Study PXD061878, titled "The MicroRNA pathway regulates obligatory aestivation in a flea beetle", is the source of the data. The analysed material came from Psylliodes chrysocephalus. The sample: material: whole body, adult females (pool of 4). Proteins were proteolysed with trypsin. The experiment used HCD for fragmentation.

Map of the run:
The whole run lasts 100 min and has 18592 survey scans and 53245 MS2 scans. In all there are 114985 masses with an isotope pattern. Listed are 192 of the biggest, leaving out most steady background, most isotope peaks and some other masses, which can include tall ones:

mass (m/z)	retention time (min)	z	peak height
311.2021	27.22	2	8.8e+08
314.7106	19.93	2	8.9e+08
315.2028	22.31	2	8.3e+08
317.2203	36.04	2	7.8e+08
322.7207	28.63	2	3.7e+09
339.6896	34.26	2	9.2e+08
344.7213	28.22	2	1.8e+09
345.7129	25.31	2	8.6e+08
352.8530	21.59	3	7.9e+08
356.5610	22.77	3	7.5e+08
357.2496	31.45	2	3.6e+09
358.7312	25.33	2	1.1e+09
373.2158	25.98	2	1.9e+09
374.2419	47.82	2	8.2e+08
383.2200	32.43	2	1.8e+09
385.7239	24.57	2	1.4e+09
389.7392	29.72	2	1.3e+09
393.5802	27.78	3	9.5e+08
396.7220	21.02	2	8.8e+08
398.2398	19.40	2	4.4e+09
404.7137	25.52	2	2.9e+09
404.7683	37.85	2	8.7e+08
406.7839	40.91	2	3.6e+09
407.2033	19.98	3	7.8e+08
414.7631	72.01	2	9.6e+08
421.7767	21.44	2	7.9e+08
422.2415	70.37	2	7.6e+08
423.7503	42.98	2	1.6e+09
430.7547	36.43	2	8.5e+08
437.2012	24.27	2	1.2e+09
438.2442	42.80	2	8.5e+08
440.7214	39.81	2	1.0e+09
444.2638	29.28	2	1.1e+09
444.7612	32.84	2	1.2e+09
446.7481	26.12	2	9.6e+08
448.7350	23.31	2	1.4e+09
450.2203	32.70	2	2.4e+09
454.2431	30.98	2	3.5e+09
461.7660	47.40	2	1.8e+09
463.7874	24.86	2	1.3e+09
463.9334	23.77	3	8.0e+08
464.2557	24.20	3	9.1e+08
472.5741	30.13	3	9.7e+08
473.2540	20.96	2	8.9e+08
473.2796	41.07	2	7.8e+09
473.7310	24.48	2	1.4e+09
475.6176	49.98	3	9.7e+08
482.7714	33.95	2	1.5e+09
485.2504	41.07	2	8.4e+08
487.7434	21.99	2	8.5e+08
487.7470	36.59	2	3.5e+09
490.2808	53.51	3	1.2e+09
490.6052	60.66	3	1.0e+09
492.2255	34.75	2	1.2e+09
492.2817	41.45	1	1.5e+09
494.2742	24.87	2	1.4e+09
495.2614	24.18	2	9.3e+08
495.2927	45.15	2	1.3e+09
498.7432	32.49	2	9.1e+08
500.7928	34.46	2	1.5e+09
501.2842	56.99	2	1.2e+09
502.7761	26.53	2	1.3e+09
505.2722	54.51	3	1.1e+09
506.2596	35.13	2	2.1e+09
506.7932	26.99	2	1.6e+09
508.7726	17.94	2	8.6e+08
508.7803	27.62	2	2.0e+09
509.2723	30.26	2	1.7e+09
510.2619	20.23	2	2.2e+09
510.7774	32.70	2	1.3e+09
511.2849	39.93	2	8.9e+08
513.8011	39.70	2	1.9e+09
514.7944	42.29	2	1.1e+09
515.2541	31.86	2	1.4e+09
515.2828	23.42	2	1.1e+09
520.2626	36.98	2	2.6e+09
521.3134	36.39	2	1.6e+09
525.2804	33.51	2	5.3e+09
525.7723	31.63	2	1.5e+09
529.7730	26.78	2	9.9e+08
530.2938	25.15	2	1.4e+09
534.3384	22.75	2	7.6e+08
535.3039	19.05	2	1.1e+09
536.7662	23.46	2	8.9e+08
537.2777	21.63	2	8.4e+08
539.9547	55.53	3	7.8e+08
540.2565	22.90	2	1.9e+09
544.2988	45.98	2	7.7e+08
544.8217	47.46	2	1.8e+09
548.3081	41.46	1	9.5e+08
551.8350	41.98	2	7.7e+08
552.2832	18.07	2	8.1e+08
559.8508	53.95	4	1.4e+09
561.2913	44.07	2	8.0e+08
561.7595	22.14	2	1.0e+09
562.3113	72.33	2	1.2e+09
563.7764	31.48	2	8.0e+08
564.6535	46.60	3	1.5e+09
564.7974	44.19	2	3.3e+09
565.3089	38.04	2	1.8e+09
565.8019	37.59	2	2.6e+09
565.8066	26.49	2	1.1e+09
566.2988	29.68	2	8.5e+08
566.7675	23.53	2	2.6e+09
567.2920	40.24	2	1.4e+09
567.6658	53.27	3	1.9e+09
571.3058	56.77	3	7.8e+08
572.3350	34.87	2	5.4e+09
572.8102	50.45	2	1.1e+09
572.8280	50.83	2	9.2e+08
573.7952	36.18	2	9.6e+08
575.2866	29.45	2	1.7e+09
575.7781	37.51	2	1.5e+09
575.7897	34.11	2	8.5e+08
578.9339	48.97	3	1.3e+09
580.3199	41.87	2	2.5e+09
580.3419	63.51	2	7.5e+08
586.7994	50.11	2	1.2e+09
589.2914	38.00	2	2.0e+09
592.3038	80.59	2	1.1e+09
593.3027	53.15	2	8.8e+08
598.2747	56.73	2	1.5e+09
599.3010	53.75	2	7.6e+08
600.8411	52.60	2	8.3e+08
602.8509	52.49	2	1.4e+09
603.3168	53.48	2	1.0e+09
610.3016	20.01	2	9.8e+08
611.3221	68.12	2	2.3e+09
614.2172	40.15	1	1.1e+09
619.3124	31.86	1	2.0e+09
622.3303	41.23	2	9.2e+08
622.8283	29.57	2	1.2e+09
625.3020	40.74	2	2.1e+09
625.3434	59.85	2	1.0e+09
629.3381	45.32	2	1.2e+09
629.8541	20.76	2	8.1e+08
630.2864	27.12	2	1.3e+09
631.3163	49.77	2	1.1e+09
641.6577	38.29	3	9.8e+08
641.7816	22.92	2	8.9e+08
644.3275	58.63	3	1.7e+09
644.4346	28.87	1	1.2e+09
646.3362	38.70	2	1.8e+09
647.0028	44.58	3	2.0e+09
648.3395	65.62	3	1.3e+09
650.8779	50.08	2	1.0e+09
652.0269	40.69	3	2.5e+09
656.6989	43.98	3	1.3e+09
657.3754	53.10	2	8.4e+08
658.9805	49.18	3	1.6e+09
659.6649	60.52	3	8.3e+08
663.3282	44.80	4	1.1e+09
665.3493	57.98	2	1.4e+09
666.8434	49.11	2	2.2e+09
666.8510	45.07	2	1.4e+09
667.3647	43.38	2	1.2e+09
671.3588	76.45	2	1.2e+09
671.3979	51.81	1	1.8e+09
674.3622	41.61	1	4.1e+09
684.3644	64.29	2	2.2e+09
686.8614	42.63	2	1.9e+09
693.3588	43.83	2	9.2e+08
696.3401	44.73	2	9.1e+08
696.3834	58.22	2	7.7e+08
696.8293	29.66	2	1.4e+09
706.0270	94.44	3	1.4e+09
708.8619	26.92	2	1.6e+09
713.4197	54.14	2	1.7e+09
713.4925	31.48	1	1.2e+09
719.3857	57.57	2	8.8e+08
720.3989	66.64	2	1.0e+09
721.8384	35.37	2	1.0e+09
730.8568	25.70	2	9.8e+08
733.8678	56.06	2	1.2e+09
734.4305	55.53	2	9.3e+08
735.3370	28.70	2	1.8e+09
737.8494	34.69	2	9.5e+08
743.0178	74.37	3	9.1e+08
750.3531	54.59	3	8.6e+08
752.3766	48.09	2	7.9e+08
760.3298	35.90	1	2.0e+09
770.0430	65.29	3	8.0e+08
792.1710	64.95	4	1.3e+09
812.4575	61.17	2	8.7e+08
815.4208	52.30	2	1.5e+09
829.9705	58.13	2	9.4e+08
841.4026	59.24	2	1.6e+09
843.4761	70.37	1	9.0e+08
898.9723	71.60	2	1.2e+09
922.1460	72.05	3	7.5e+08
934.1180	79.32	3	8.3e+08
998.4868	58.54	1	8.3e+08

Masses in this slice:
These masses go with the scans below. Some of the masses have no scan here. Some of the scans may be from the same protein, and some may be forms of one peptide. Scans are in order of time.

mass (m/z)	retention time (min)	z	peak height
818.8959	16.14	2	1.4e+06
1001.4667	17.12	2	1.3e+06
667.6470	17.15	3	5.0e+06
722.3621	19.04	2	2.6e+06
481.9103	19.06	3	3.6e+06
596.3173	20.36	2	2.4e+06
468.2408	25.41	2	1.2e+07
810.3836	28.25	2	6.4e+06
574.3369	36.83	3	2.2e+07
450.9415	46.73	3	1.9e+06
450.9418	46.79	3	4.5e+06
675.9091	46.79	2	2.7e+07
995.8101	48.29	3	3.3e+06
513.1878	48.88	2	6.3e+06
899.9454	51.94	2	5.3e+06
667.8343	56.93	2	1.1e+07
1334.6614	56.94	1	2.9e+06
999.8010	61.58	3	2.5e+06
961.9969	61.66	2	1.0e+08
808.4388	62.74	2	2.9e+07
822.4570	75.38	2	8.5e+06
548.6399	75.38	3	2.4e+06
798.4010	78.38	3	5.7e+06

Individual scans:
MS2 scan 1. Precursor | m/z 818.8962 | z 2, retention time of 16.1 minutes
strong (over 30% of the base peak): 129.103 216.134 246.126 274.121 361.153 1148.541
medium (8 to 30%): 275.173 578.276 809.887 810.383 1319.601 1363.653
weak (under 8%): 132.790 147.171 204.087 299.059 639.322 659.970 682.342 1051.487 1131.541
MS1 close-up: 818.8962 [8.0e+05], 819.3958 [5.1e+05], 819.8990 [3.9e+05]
Call: C[Carbamidomethyl]ISKPGTSLDSSEQK (0.90)
Ions assigned:
275.173,y2
578.276,y5
1051.487,y10
1148.541,y11
682.342,y13(2+)
274.121,b2
361.153,b3
129.103,y1-H2O
246.126,a2
809.887,prec-H2O(2+)
810.383,prec-NH3(2+)
216.134,int(SK)

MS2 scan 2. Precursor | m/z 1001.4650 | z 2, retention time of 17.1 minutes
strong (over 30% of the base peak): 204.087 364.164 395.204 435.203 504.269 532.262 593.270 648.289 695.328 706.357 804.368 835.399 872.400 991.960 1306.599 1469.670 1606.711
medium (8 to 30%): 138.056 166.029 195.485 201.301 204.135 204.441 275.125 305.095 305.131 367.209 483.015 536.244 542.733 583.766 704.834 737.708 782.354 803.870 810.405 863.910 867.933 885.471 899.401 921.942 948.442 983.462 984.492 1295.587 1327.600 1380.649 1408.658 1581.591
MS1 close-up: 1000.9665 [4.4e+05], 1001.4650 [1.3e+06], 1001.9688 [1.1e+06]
Call: TGVHHYSGNNVELGTAC[Carbamidomethyl]GK selected as M+1 (0.99)
Ions assigned:
204.135,y2
364.164,y3
435.203,y4
536.244,y5
593.270,y6
706.357,y7
835.399,y8
1306.599,y13
1469.670,y14
1606.711,y15
803.870,y15(2+)
872.400,y16(2+)
921.942,y17(2+)
395.204,b4
532.262,b5
695.328,b6
782.354,b7
583.766,b11(2+)
1295.587,b12
648.289,b12(2+)
1408.658,b13
704.834,b13(2+)
899.401,b17(2+)
367.209,a4
504.269,a5
991.960,prec-H2O(2+)
275.125,int(HH)
804.368,y15(2+) 13C

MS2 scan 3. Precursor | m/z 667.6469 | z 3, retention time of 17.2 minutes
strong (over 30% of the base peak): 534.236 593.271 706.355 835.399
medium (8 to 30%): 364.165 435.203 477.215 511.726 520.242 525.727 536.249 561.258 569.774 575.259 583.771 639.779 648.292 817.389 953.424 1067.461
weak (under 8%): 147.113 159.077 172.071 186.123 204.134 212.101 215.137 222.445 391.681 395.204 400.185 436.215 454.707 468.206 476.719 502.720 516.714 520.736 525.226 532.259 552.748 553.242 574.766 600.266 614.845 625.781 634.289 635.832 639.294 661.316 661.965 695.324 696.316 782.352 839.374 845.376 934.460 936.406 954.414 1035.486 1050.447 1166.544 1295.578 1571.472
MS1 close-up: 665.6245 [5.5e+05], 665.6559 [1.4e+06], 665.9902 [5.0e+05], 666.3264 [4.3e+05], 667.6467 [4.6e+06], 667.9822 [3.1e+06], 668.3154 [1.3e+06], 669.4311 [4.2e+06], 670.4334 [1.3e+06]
Call: TGVHHYSGNNVELGTAC[Carbamidomethyl]GK (0.99)
Ions assigned:
147.113,y1
204.134,y2
364.165,y3
435.203,y4
536.249,y5
593.271,y6
706.355,y7
835.399,y8
934.460,y9
159.077,b2
395.204,b4
532.259,b5
695.324,b6
782.352,b7
391.681,b7(2+)
839.374,b8
953.424,b9
477.215,b9(2+)
1067.461,b10
534.236,b10(2+)
1166.544,b11
583.771,b11(2+)
1295.578,b12
648.292,b12(2+)
186.123,y2-H2O
575.259,y6-H2O
817.389,y8-H2O
468.206,b9-H2O(2+)
1050.447,b10-NH3
525.226,b10-H2O(2+)
525.727,b10-NH3(2+)
574.766,b11-H2O(2+)
639.779,b12-NH3(2+)
696.316,b13-NH3(2+)
661.965,prec-NH3(3+)
172.071,int(GN)

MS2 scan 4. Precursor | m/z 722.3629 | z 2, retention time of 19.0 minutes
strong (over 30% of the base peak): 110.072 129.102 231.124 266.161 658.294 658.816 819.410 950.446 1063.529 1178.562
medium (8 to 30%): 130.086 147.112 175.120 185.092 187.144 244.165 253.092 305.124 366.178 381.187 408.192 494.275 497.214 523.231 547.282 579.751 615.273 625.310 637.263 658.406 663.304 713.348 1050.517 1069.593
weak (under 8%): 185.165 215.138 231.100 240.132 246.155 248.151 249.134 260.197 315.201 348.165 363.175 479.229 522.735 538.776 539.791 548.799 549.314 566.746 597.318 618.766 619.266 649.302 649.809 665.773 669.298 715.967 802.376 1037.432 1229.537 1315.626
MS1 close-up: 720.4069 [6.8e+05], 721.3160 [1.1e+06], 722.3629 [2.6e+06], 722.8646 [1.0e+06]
Call: KHDIMPGNVNYR (0.99)
Ions assigned:
175.120,y1
819.410,y7
950.446,y8
1063.529,y9
1178.562,y10
1315.626,y11
266.161,b2
381.187,b3
494.275,b4
625.310,b5
802.376,y7-NH3
649.302,y11-H2O(2+)
649.809,y11-NH3(2+)
248.151,b2-H2O
249.134,b2-NH3
363.175,b3-H2O
597.318,a5
713.348,prec-H2O(2+)
253.092,int(HD)
366.178,int(HDI)
497.214,int(HDIM)
110.072,immonium H

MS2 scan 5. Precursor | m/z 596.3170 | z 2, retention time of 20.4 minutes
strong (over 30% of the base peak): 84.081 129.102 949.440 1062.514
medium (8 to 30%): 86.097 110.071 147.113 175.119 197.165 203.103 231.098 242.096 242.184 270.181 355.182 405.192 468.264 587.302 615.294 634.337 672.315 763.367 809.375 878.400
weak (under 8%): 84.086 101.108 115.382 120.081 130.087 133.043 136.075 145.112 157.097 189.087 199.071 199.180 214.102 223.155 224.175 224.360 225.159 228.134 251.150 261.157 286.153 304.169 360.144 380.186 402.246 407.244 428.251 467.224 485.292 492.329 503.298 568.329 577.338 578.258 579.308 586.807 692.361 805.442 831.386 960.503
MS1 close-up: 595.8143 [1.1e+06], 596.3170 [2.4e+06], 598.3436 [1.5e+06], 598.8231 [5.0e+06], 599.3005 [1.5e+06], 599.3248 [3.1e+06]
Call: KLADEMTVGAR selected as M+1 (0.99)
Ions assigned:
175.119,y1
402.246,y4
503.298,y5
634.337,y6
763.367,y7
878.400,y8
949.440,y9
1062.514,y10
242.184,b2
428.251,b4
286.153,y3-NH3
485.292,y5-H2O
224.175,b2-H2O
225.159,b2-NH3
101.108,a1
586.807,prec-H2O(2+)
587.302,prec-NH3(2+)
228.134,int(VGA)
84.081,immonium K-NH3
86.097,immonium L/I

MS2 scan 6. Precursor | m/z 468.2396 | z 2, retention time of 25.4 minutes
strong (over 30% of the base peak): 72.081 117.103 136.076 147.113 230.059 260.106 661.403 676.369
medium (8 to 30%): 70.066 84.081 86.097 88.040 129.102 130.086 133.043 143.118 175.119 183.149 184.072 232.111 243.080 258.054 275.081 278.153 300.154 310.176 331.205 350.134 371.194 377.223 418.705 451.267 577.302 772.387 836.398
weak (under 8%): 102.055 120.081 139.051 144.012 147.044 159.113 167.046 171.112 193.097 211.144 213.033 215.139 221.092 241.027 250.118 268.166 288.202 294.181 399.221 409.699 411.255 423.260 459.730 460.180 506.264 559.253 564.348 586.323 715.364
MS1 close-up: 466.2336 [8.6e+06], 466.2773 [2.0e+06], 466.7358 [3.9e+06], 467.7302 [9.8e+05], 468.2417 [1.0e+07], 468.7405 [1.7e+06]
Call: VC[Carbamidomethyl]VAEVMK (0.99)
Ions assigned:
147.113,y1
278.153,y2
377.223,y3
506.264,y4
577.302,y5
676.369,y6
836.398,y7
418.705,y7(2+)
260.106,b2
559.253,b5
129.102,y1-H2O
130.086,y1-NH3
409.699,y7-H2O(2+)
232.111,a2
459.730,prec-NH3(2+)
300.154,int(VAE)
399.221,int(VAEV)
72.081,immonium V
84.081,immonium K-NH3
102.055,immonium E
133.043,immonium C(cam)
Probable co-eluting peptide: YGEYLYK/2 at m/z 468.23, with b2 221.092, y2 310.176, b3 350.134, y3 423.260, y4 586.323, y5 715.364, y6 772.387

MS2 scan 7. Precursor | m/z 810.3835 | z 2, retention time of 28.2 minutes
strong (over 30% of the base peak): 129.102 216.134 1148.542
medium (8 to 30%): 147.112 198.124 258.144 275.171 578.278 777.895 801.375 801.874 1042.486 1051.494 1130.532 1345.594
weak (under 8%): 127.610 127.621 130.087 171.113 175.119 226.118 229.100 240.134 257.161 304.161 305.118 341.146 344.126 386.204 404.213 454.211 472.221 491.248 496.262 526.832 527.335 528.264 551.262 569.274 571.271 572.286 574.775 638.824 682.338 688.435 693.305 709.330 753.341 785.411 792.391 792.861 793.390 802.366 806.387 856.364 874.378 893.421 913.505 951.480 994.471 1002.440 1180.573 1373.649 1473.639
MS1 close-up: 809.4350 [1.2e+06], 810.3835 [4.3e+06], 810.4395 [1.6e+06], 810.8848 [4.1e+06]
Compared with scan 1, the neutral mass is about 17.03 Da lighter. The peaks in common include scan 1's y2, y5, y10, y11 and y13(2+). Moved by the same mass: that scan's b3 to 344.126.
Call: C[Pyro-carbamidomethyl]ISKPGTSLDSSEQK (0.75)
Ions assigned:
147.112,y1
275.171,y2
404.213,y3
491.248,y4
578.278,y5
693.305,y6
806.387,y7
893.421,y8
994.471,y9
1051.494,y10
1148.542,y11
574.775,y11(2+)
638.824,y12(2+)
682.338,y13(2+)
344.126,b3
472.221,b4
569.274,b5
1042.486,b10
1345.594,b13
1473.639,b14
129.102,y1-H2O
130.087,y1-NH3
257.161,y2-H2O
258.144,y2-NH3
386.204,y3-H2O
1130.532,y11-H2O
454.211,b4-H2O
551.262,b5-H2O
709.330,b7-H2O
229.100,a2
801.375,prec-H2O(2+)
801.874,prec-NH3(2+)
198.124,int(SK-H2O)
216.134,int(SK)
571.271,int(PGTSLD)

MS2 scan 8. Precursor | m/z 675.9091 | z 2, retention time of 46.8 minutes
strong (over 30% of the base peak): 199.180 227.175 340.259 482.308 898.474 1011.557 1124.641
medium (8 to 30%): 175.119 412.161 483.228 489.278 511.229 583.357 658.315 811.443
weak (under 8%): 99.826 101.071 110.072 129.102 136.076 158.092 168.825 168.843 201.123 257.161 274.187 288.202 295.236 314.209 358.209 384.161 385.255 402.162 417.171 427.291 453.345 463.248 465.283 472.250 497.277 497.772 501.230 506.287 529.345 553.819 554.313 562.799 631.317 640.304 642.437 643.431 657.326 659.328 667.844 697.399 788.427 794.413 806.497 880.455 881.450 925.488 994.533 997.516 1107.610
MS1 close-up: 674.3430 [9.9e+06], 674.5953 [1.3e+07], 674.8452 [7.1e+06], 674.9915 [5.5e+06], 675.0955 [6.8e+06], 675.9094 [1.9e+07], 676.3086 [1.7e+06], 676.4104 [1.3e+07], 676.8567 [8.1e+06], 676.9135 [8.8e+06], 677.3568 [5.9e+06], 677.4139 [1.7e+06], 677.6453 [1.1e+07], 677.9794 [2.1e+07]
Call: LIIISNNTPPLR (0.99)
Ions assigned:
175.119,y1
288.202,y2
385.255,y3
482.308,y4
583.357,y5
697.399,y6
811.443,y7
898.474,y8
1011.557,y9
506.287,y9(2+)
1124.641,y10
227.175,b2
340.259,b3
453.345,b4
158.092,y1-NH3
465.283,y4-NH3
794.413,y7-NH3
880.455,y8-H2O
881.450,y8-NH3
994.533,y9-NH3
497.277,y9-H2O(2+)
497.772,y9-NH3(2+)
1107.610,y10-NH3
553.819,y10-H2O(2+)
554.313,y10-NH3(2+)
199.180,a2
201.123,int(IS)
314.209,int(IIS)
417.171,int(SNNT)
427.291,int(IIIS)

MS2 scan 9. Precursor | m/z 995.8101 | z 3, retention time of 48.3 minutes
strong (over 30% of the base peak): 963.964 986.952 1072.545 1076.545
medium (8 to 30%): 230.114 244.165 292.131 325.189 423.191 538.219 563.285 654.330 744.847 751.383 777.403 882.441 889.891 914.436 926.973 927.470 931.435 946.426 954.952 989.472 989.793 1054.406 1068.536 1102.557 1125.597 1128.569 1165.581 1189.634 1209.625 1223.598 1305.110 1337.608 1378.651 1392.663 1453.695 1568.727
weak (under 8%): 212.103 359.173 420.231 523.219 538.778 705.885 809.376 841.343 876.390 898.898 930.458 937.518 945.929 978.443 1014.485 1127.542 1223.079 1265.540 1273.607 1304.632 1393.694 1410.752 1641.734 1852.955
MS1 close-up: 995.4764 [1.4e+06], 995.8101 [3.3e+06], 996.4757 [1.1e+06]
Call: QTFYDGEPGHPIGVC[Carbamidomethyl]HIPVEPAYC[Carbamidomethyl]LK selected as M+1 (0.90)
Ions assigned:
420.231,y3
654.330,y5
751.383,y6
1076.545,y9
538.778,y9(2+)
1189.634,y10
1852.955,y16
926.973,y16(2+)
1072.545,y19(2+)
1165.581,y21(2+)
1223.079,y22(2+)
1304.632,y23(2+)
230.114,b2
841.343,b7
954.952,b17(2+)
1128.569,y20-NH3(2+)
212.103,b2-H2O
359.173,b3-H2O
523.219,b4-NH3
889.891,b16-NH3(2+)
945.929,b17-H2O(2+)
946.426,b17-NH3(2+)
989.472,prec-H2O(3+)
989.793,prec-NH3(3+)
927.470,y16(2+) 13C

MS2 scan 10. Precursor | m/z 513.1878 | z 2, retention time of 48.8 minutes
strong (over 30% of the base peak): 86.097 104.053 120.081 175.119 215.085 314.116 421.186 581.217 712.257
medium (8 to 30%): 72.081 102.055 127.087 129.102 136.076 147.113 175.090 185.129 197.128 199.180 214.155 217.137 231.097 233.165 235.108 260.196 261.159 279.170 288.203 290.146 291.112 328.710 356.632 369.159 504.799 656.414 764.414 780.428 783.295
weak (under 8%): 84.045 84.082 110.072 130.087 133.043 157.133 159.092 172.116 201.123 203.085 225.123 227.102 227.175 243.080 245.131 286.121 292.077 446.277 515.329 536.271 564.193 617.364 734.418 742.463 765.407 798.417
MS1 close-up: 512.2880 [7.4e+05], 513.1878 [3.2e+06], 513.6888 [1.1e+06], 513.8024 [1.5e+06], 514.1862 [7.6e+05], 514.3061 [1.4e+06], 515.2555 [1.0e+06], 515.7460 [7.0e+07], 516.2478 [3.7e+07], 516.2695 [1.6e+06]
Call: C[Pyro-carbamidomethyl]VAMC[Carbamidomethyl]MDR (0.75)
Ions assigned:
175.119,y1
290.146,y2
421.186,y3
581.217,y4
291.112,y4(2+)
712.257,y5
356.632,y5(2+)
783.295,y6
243.080,b2
314.116,b3
564.193,y4-NH3
215.085,a2
286.121,a3
175.090,int(AM-CO)
203.085,int(AM)
292.077,int(MC[Carbamidomethyl])
72.081,immonium V
104.053,immonium M
133.043,immonium C(cam)

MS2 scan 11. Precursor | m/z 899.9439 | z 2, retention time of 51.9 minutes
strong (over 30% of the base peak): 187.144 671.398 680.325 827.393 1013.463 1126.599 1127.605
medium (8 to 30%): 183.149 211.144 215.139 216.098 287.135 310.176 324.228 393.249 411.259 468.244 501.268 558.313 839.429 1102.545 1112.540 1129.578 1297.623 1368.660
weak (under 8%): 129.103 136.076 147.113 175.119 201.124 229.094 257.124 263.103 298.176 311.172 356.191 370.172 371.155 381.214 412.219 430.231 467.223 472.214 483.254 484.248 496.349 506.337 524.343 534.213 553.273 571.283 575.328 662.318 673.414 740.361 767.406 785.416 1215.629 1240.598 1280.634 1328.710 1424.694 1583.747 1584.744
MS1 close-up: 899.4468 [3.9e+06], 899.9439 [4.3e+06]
Call: no reliable match

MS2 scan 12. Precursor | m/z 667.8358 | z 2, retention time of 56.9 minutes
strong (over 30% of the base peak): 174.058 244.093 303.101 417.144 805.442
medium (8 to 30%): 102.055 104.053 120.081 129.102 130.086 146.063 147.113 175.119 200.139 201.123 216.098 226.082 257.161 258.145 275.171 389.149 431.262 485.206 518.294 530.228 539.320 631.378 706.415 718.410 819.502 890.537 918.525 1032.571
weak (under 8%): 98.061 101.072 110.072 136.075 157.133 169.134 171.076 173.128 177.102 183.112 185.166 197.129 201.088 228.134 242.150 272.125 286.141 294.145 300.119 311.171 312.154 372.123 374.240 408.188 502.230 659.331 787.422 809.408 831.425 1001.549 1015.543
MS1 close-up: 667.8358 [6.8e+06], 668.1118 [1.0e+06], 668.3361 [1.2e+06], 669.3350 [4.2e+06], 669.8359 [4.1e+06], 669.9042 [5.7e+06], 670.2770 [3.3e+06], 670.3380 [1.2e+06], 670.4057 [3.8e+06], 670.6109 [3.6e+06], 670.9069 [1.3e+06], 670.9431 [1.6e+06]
Call: [Acetyl]-MENISSLSGVQK (0.99)
Ions assigned:
147.113,y1
275.171,y2
374.240,y3
431.262,y4
518.294,y5
631.378,y6
718.410,y7
805.442,y8
918.525,y9
1032.571,y10
174.058,b1
303.101,b2
417.144,b3
530.228,b4
129.102,y1-H2O
130.086,y1-NH3
257.161,y2-H2O
258.145,y2-NH3
1015.543,y10-NH3
146.063,a1
389.149,a3
502.230,a4
173.128,int(IS-CO)
183.112,int(IS-H2O)
200.139,int(NI-CO)
201.123,int(IS)
216.098,int(EN-CO)
226.082,int(EN-H2O)
228.134,int(NI)
244.093,int(EN)
101.072,immonium Q
102.055,immonium E
104.053,immonium M

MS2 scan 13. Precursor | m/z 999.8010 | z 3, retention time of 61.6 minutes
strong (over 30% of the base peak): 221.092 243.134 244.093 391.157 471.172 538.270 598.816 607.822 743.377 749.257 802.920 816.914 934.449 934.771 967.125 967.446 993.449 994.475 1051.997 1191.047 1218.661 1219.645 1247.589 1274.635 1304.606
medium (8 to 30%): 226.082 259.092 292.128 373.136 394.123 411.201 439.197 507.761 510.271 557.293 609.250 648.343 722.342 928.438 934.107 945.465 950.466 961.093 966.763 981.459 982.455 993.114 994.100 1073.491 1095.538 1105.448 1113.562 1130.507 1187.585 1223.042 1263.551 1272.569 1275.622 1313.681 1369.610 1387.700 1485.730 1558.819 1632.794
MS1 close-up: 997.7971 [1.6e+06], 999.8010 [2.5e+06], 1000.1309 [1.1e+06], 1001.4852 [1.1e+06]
Call: YGAFVKPHNVTVGDFPEEDYDLNEEI (0.99)
Ions assigned:
221.092,b2
292.128,b3
439.197,b4
538.270,b5
507.761,b9(2+)
1113.562,b10
557.293,b10(2+)
607.822,b11(2+)
1313.681,b12
1485.730,b14
743.377,b14(2+)
1632.794,b15
816.914,b15(2+)
994.475,b18(2+)
1051.997,b19(2+)
1191.047,b21(2+)
1247.589,b22(2+)
1304.606,b23(2+)
243.134,y2-H2O
648.343,b6-H2O
598.816,b11-H2O(2+)
411.201,a4
510.271,a5
373.136,int(NEE)
394.123,int(DYD)
471.172,int(PEED)
749.257,int(PEEDYD)

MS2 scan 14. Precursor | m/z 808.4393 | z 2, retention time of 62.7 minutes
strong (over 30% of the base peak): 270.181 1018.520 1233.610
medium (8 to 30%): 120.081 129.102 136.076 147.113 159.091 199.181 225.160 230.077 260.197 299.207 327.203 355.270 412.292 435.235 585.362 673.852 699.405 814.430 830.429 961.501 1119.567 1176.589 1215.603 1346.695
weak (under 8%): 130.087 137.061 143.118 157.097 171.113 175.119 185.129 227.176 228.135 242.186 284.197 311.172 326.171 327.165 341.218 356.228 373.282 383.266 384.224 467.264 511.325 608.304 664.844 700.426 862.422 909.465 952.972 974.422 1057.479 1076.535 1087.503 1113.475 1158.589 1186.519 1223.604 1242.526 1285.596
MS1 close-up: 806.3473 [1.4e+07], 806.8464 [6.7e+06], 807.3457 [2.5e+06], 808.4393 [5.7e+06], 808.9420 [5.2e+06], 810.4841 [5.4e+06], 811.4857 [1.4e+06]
Call: VGIIGGTGFDNPDILK (0.99)
Ions assigned:
147.113,y1
260.197,y2
373.282,y3
585.362,y5
699.405,y6
814.430,y7
961.501,y8
1018.520,y9
1119.567,y10
1176.589,y11
1233.610,y12
1346.695,y13
673.852,y13(2+)
157.097,b2
270.181,b3
383.266,b4
130.087,y1-NH3
355.270,y3-H2O
1215.603,y12-H2O
608.304,y12-H2O(2+)
664.844,y13-H2O(2+)
129.102,a2
242.186,a3
143.118,int(GI-CO)
171.113,int(GI)
199.181,int(II-CO)
227.176,int(II)
228.135,int(IGG)
230.077,int(DN)
284.197,int(GII)
326.171,int(PDI)
341.218,int(GIIG)
120.081,immonium F

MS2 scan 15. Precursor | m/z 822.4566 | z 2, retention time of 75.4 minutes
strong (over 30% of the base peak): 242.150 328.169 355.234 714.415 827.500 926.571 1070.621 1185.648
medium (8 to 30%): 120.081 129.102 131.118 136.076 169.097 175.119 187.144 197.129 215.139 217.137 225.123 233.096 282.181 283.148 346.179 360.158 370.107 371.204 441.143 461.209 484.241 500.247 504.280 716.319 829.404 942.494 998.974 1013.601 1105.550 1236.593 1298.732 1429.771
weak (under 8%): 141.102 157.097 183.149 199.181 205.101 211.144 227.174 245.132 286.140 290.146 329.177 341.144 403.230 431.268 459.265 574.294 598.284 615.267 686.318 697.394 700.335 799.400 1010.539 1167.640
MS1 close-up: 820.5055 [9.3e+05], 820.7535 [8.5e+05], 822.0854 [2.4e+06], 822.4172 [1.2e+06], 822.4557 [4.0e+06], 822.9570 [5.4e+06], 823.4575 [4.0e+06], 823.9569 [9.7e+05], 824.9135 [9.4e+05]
Call: ITMLDGSVLPITIDR (0.99)
Ions assigned:
175.119,y1
290.146,y2
403.230,y3
504.280,y4
714.415,y6
827.500,y7
926.571,y8
1013.601,y9
1070.621,y10
1185.648,y11
1298.732,y12
1429.771,y13
215.139,b2
346.179,b3
459.265,b4
574.294,b5
697.394,y6-NH3
1167.640,y11-H2O
197.129,b2-H2O
328.169,b3-H2O
700.335,b7-H2O
799.400,b8-H2O
187.144,a2
431.268,a4
183.149,int(LP-CO)
205.101,int(TM-CO)
211.144,int(LP)
217.137,int(ML-CO)
233.096,int(TM)
245.132,int(ML)
286.140,int(LDG)
360.158,int(MLD)
461.209,int(TMLD)
Probable co-eluting peptide: IQILPALSDNYMYLITDEHSK/3 at m/z 822.09, with b2 242.150, b3 355.234, y3 371.204, y4 500.247, y6 716.319, y7 829.404, y8 942.494, y9 1105.550, y10 1236.593

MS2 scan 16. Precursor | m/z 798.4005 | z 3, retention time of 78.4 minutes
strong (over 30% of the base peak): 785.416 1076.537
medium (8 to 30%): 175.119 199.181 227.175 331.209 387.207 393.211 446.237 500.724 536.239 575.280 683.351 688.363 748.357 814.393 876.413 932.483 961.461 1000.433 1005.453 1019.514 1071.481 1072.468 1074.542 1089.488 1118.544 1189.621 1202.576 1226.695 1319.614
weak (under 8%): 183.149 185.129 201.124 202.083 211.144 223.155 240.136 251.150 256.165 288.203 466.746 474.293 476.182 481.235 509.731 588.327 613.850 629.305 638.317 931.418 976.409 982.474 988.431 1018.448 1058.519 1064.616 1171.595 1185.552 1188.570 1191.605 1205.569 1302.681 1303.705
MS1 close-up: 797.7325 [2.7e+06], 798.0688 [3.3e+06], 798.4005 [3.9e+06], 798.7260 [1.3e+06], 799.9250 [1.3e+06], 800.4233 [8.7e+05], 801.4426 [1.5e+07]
Call: LIC[Carbamidomethyl]SLDDNSALLGSFPLEDGVR selected as M+2 (0.99)
Ions assigned:
175.119,y1
331.209,y3
446.237,y4
575.280,y5
688.363,y6
785.416,y7
393.211,y7(2+)
932.483,y8
466.746,y8(2+)
1019.514,y9
1076.537,y10
1189.621,y11
227.175,b2
387.207,b3
931.418,b8
1018.448,b9
1089.488,b10
1202.576,b11
1058.519,y10-H2O
1000.433,b9-H2O
1071.481,b10-H2O
1072.468,b10-NH3
1185.552,b11-NH3
199.181,a2
183.149,int(PL-CO)
185.129,int(AL)
201.124,int(SL)
202.083,int(NS)
211.144,int(PL)
476.182,int(C[Carbamidomethyl]SLD)

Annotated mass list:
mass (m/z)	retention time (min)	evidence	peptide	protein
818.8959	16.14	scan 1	C[Carbamidomethyl]ISKPGTSLDSSEQK	Mitochondrial import inner membrane translocase subunit (A0A9P0CXS5)
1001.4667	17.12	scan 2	TGVHHYSGNNVELGTAC[Carbamidomethyl]GK selected as M+1	Large ribosomal subunit protein eL30 (A0A9P0G3Q3)
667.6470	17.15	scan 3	TGVHHYSGNNVELGTAC[Carbamidomethyl]GK	Large ribosomal subunit protein eL30 (A0A9P0G3Q3)
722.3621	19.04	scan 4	KHDIMPGNVNYR	S-methyl-5'-thioadenosine phosphorylase (A0A9P0CIG5)
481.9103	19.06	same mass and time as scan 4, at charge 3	KHDIMPGNVNYR	S-methyl-5'-thioadenosine phosphorylase (A0A9P0CIG5)
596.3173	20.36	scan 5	KLADEMTVGAR selected as M+1	CAP-Gly domain-containing protein (A0A9P0CQ96)
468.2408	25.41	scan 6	VC[Carbamidomethyl]VAEVMK	S-methyl-5'-thioadenosine phosphorylase (A0A9P0CIG5)
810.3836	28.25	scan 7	C[Pyro-carbamidomethyl]ISKPGTSLDSSEQK (uncertain)	Mitochondrial import inner membrane translocase subunit (A0A9P0CXS5), if the peptide is right
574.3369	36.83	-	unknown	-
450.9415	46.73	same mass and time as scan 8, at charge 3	LIIISNNTPPLR	Large ribosomal subunit protein eL30 (A0A9P0G3Q3)
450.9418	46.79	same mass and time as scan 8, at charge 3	LIIISNNTPPLR	Large ribosomal subunit protein eL30 (A0A9P0G3Q3)
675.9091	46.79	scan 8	LIIISNNTPPLR	Large ribosomal subunit protein eL30 (A0A9P0G3Q3)
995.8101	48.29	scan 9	QTFYDGEPGHPIGVC[Carbamidomethyl]HIPVEPAYC[Carbamidomethyl]LK selected as M+1	S-methyl-5'-thioadenosine phosphorylase (A0A9P0CIG5)
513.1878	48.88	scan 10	C[Pyro-carbamidomethyl]VAMC[Carbamidomethyl]MDR (uncertain)	Mitochondrial import inner membrane translocase subunit (A0A9P0CXS5), if the peptide is right
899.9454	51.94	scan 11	unknown	-
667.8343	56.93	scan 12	[Acetyl]-MENISSLSGVQK	Mitochondrial import inner membrane translocase subunit (A0A9P0CXS5)
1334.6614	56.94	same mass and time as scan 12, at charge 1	[Acetyl]-MENISSLSGVQK	Mitochondrial import inner membrane translocase subunit (A0A9P0CXS5)
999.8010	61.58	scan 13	YGAFVKPHNVTVGDFPEEDYDLNEEI	CAP-Gly domain-containing protein (A0A9P0CQ96)
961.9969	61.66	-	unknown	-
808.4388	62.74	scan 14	VGIIGGTGFDNPDILK	S-methyl-5'-thioadenosine phosphorylase (A0A9P0CIG5)
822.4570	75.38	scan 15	ITMLDGSVLPITIDR	Moesin/ezrin/radixin homolog 1 (A0A9P0D1A4)
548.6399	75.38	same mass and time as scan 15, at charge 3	ITMLDGSVLPITIDR	Moesin/ezrin/radixin homolog 1 (A0A9P0D1A4)
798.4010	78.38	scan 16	LIC[Carbamidomethyl]SLDDNSALLGSFPLEDGVR selected as M+2	CAP-Gly domain-containing protein (A0A9P0CQ96)

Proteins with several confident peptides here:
- Scans 1 and 12: 2 peptides of Mitochondrial import inner membrane translocase subunit (PSYICH_LOCUS8731, A0A9P0CXS5). These scans cover residues 1-12 and 43-57 of its 88 residues. Scans 7 and 10 may belong here too.
- Scans 2, 3 and 8: 2 peptides of Large ribosomal subunit protein eL30 (PSYICH_LOCUS120, A0A9P0G3Q3). These scans cover residues 45-56 and 69-87 of its 116 residues.
- Scans 4, 6, 9 and 14: 4 peptides of S-methyl-5'-thioadenosine phosphorylase (PSYICH_LOCUS4001, A0A9P0CIG5). These scans cover residues 7-22, 59-70, 117-142 and 226-233 of its 277 residues.
- Scans 5, 13 and 16: 3 peptides of CAP-Gly domain-containing protein (PSYICH_LOCUS4911, A0A9P0CQ96). These scans cover residues 65-86, 151-161 and 217-242 of its 242 residues.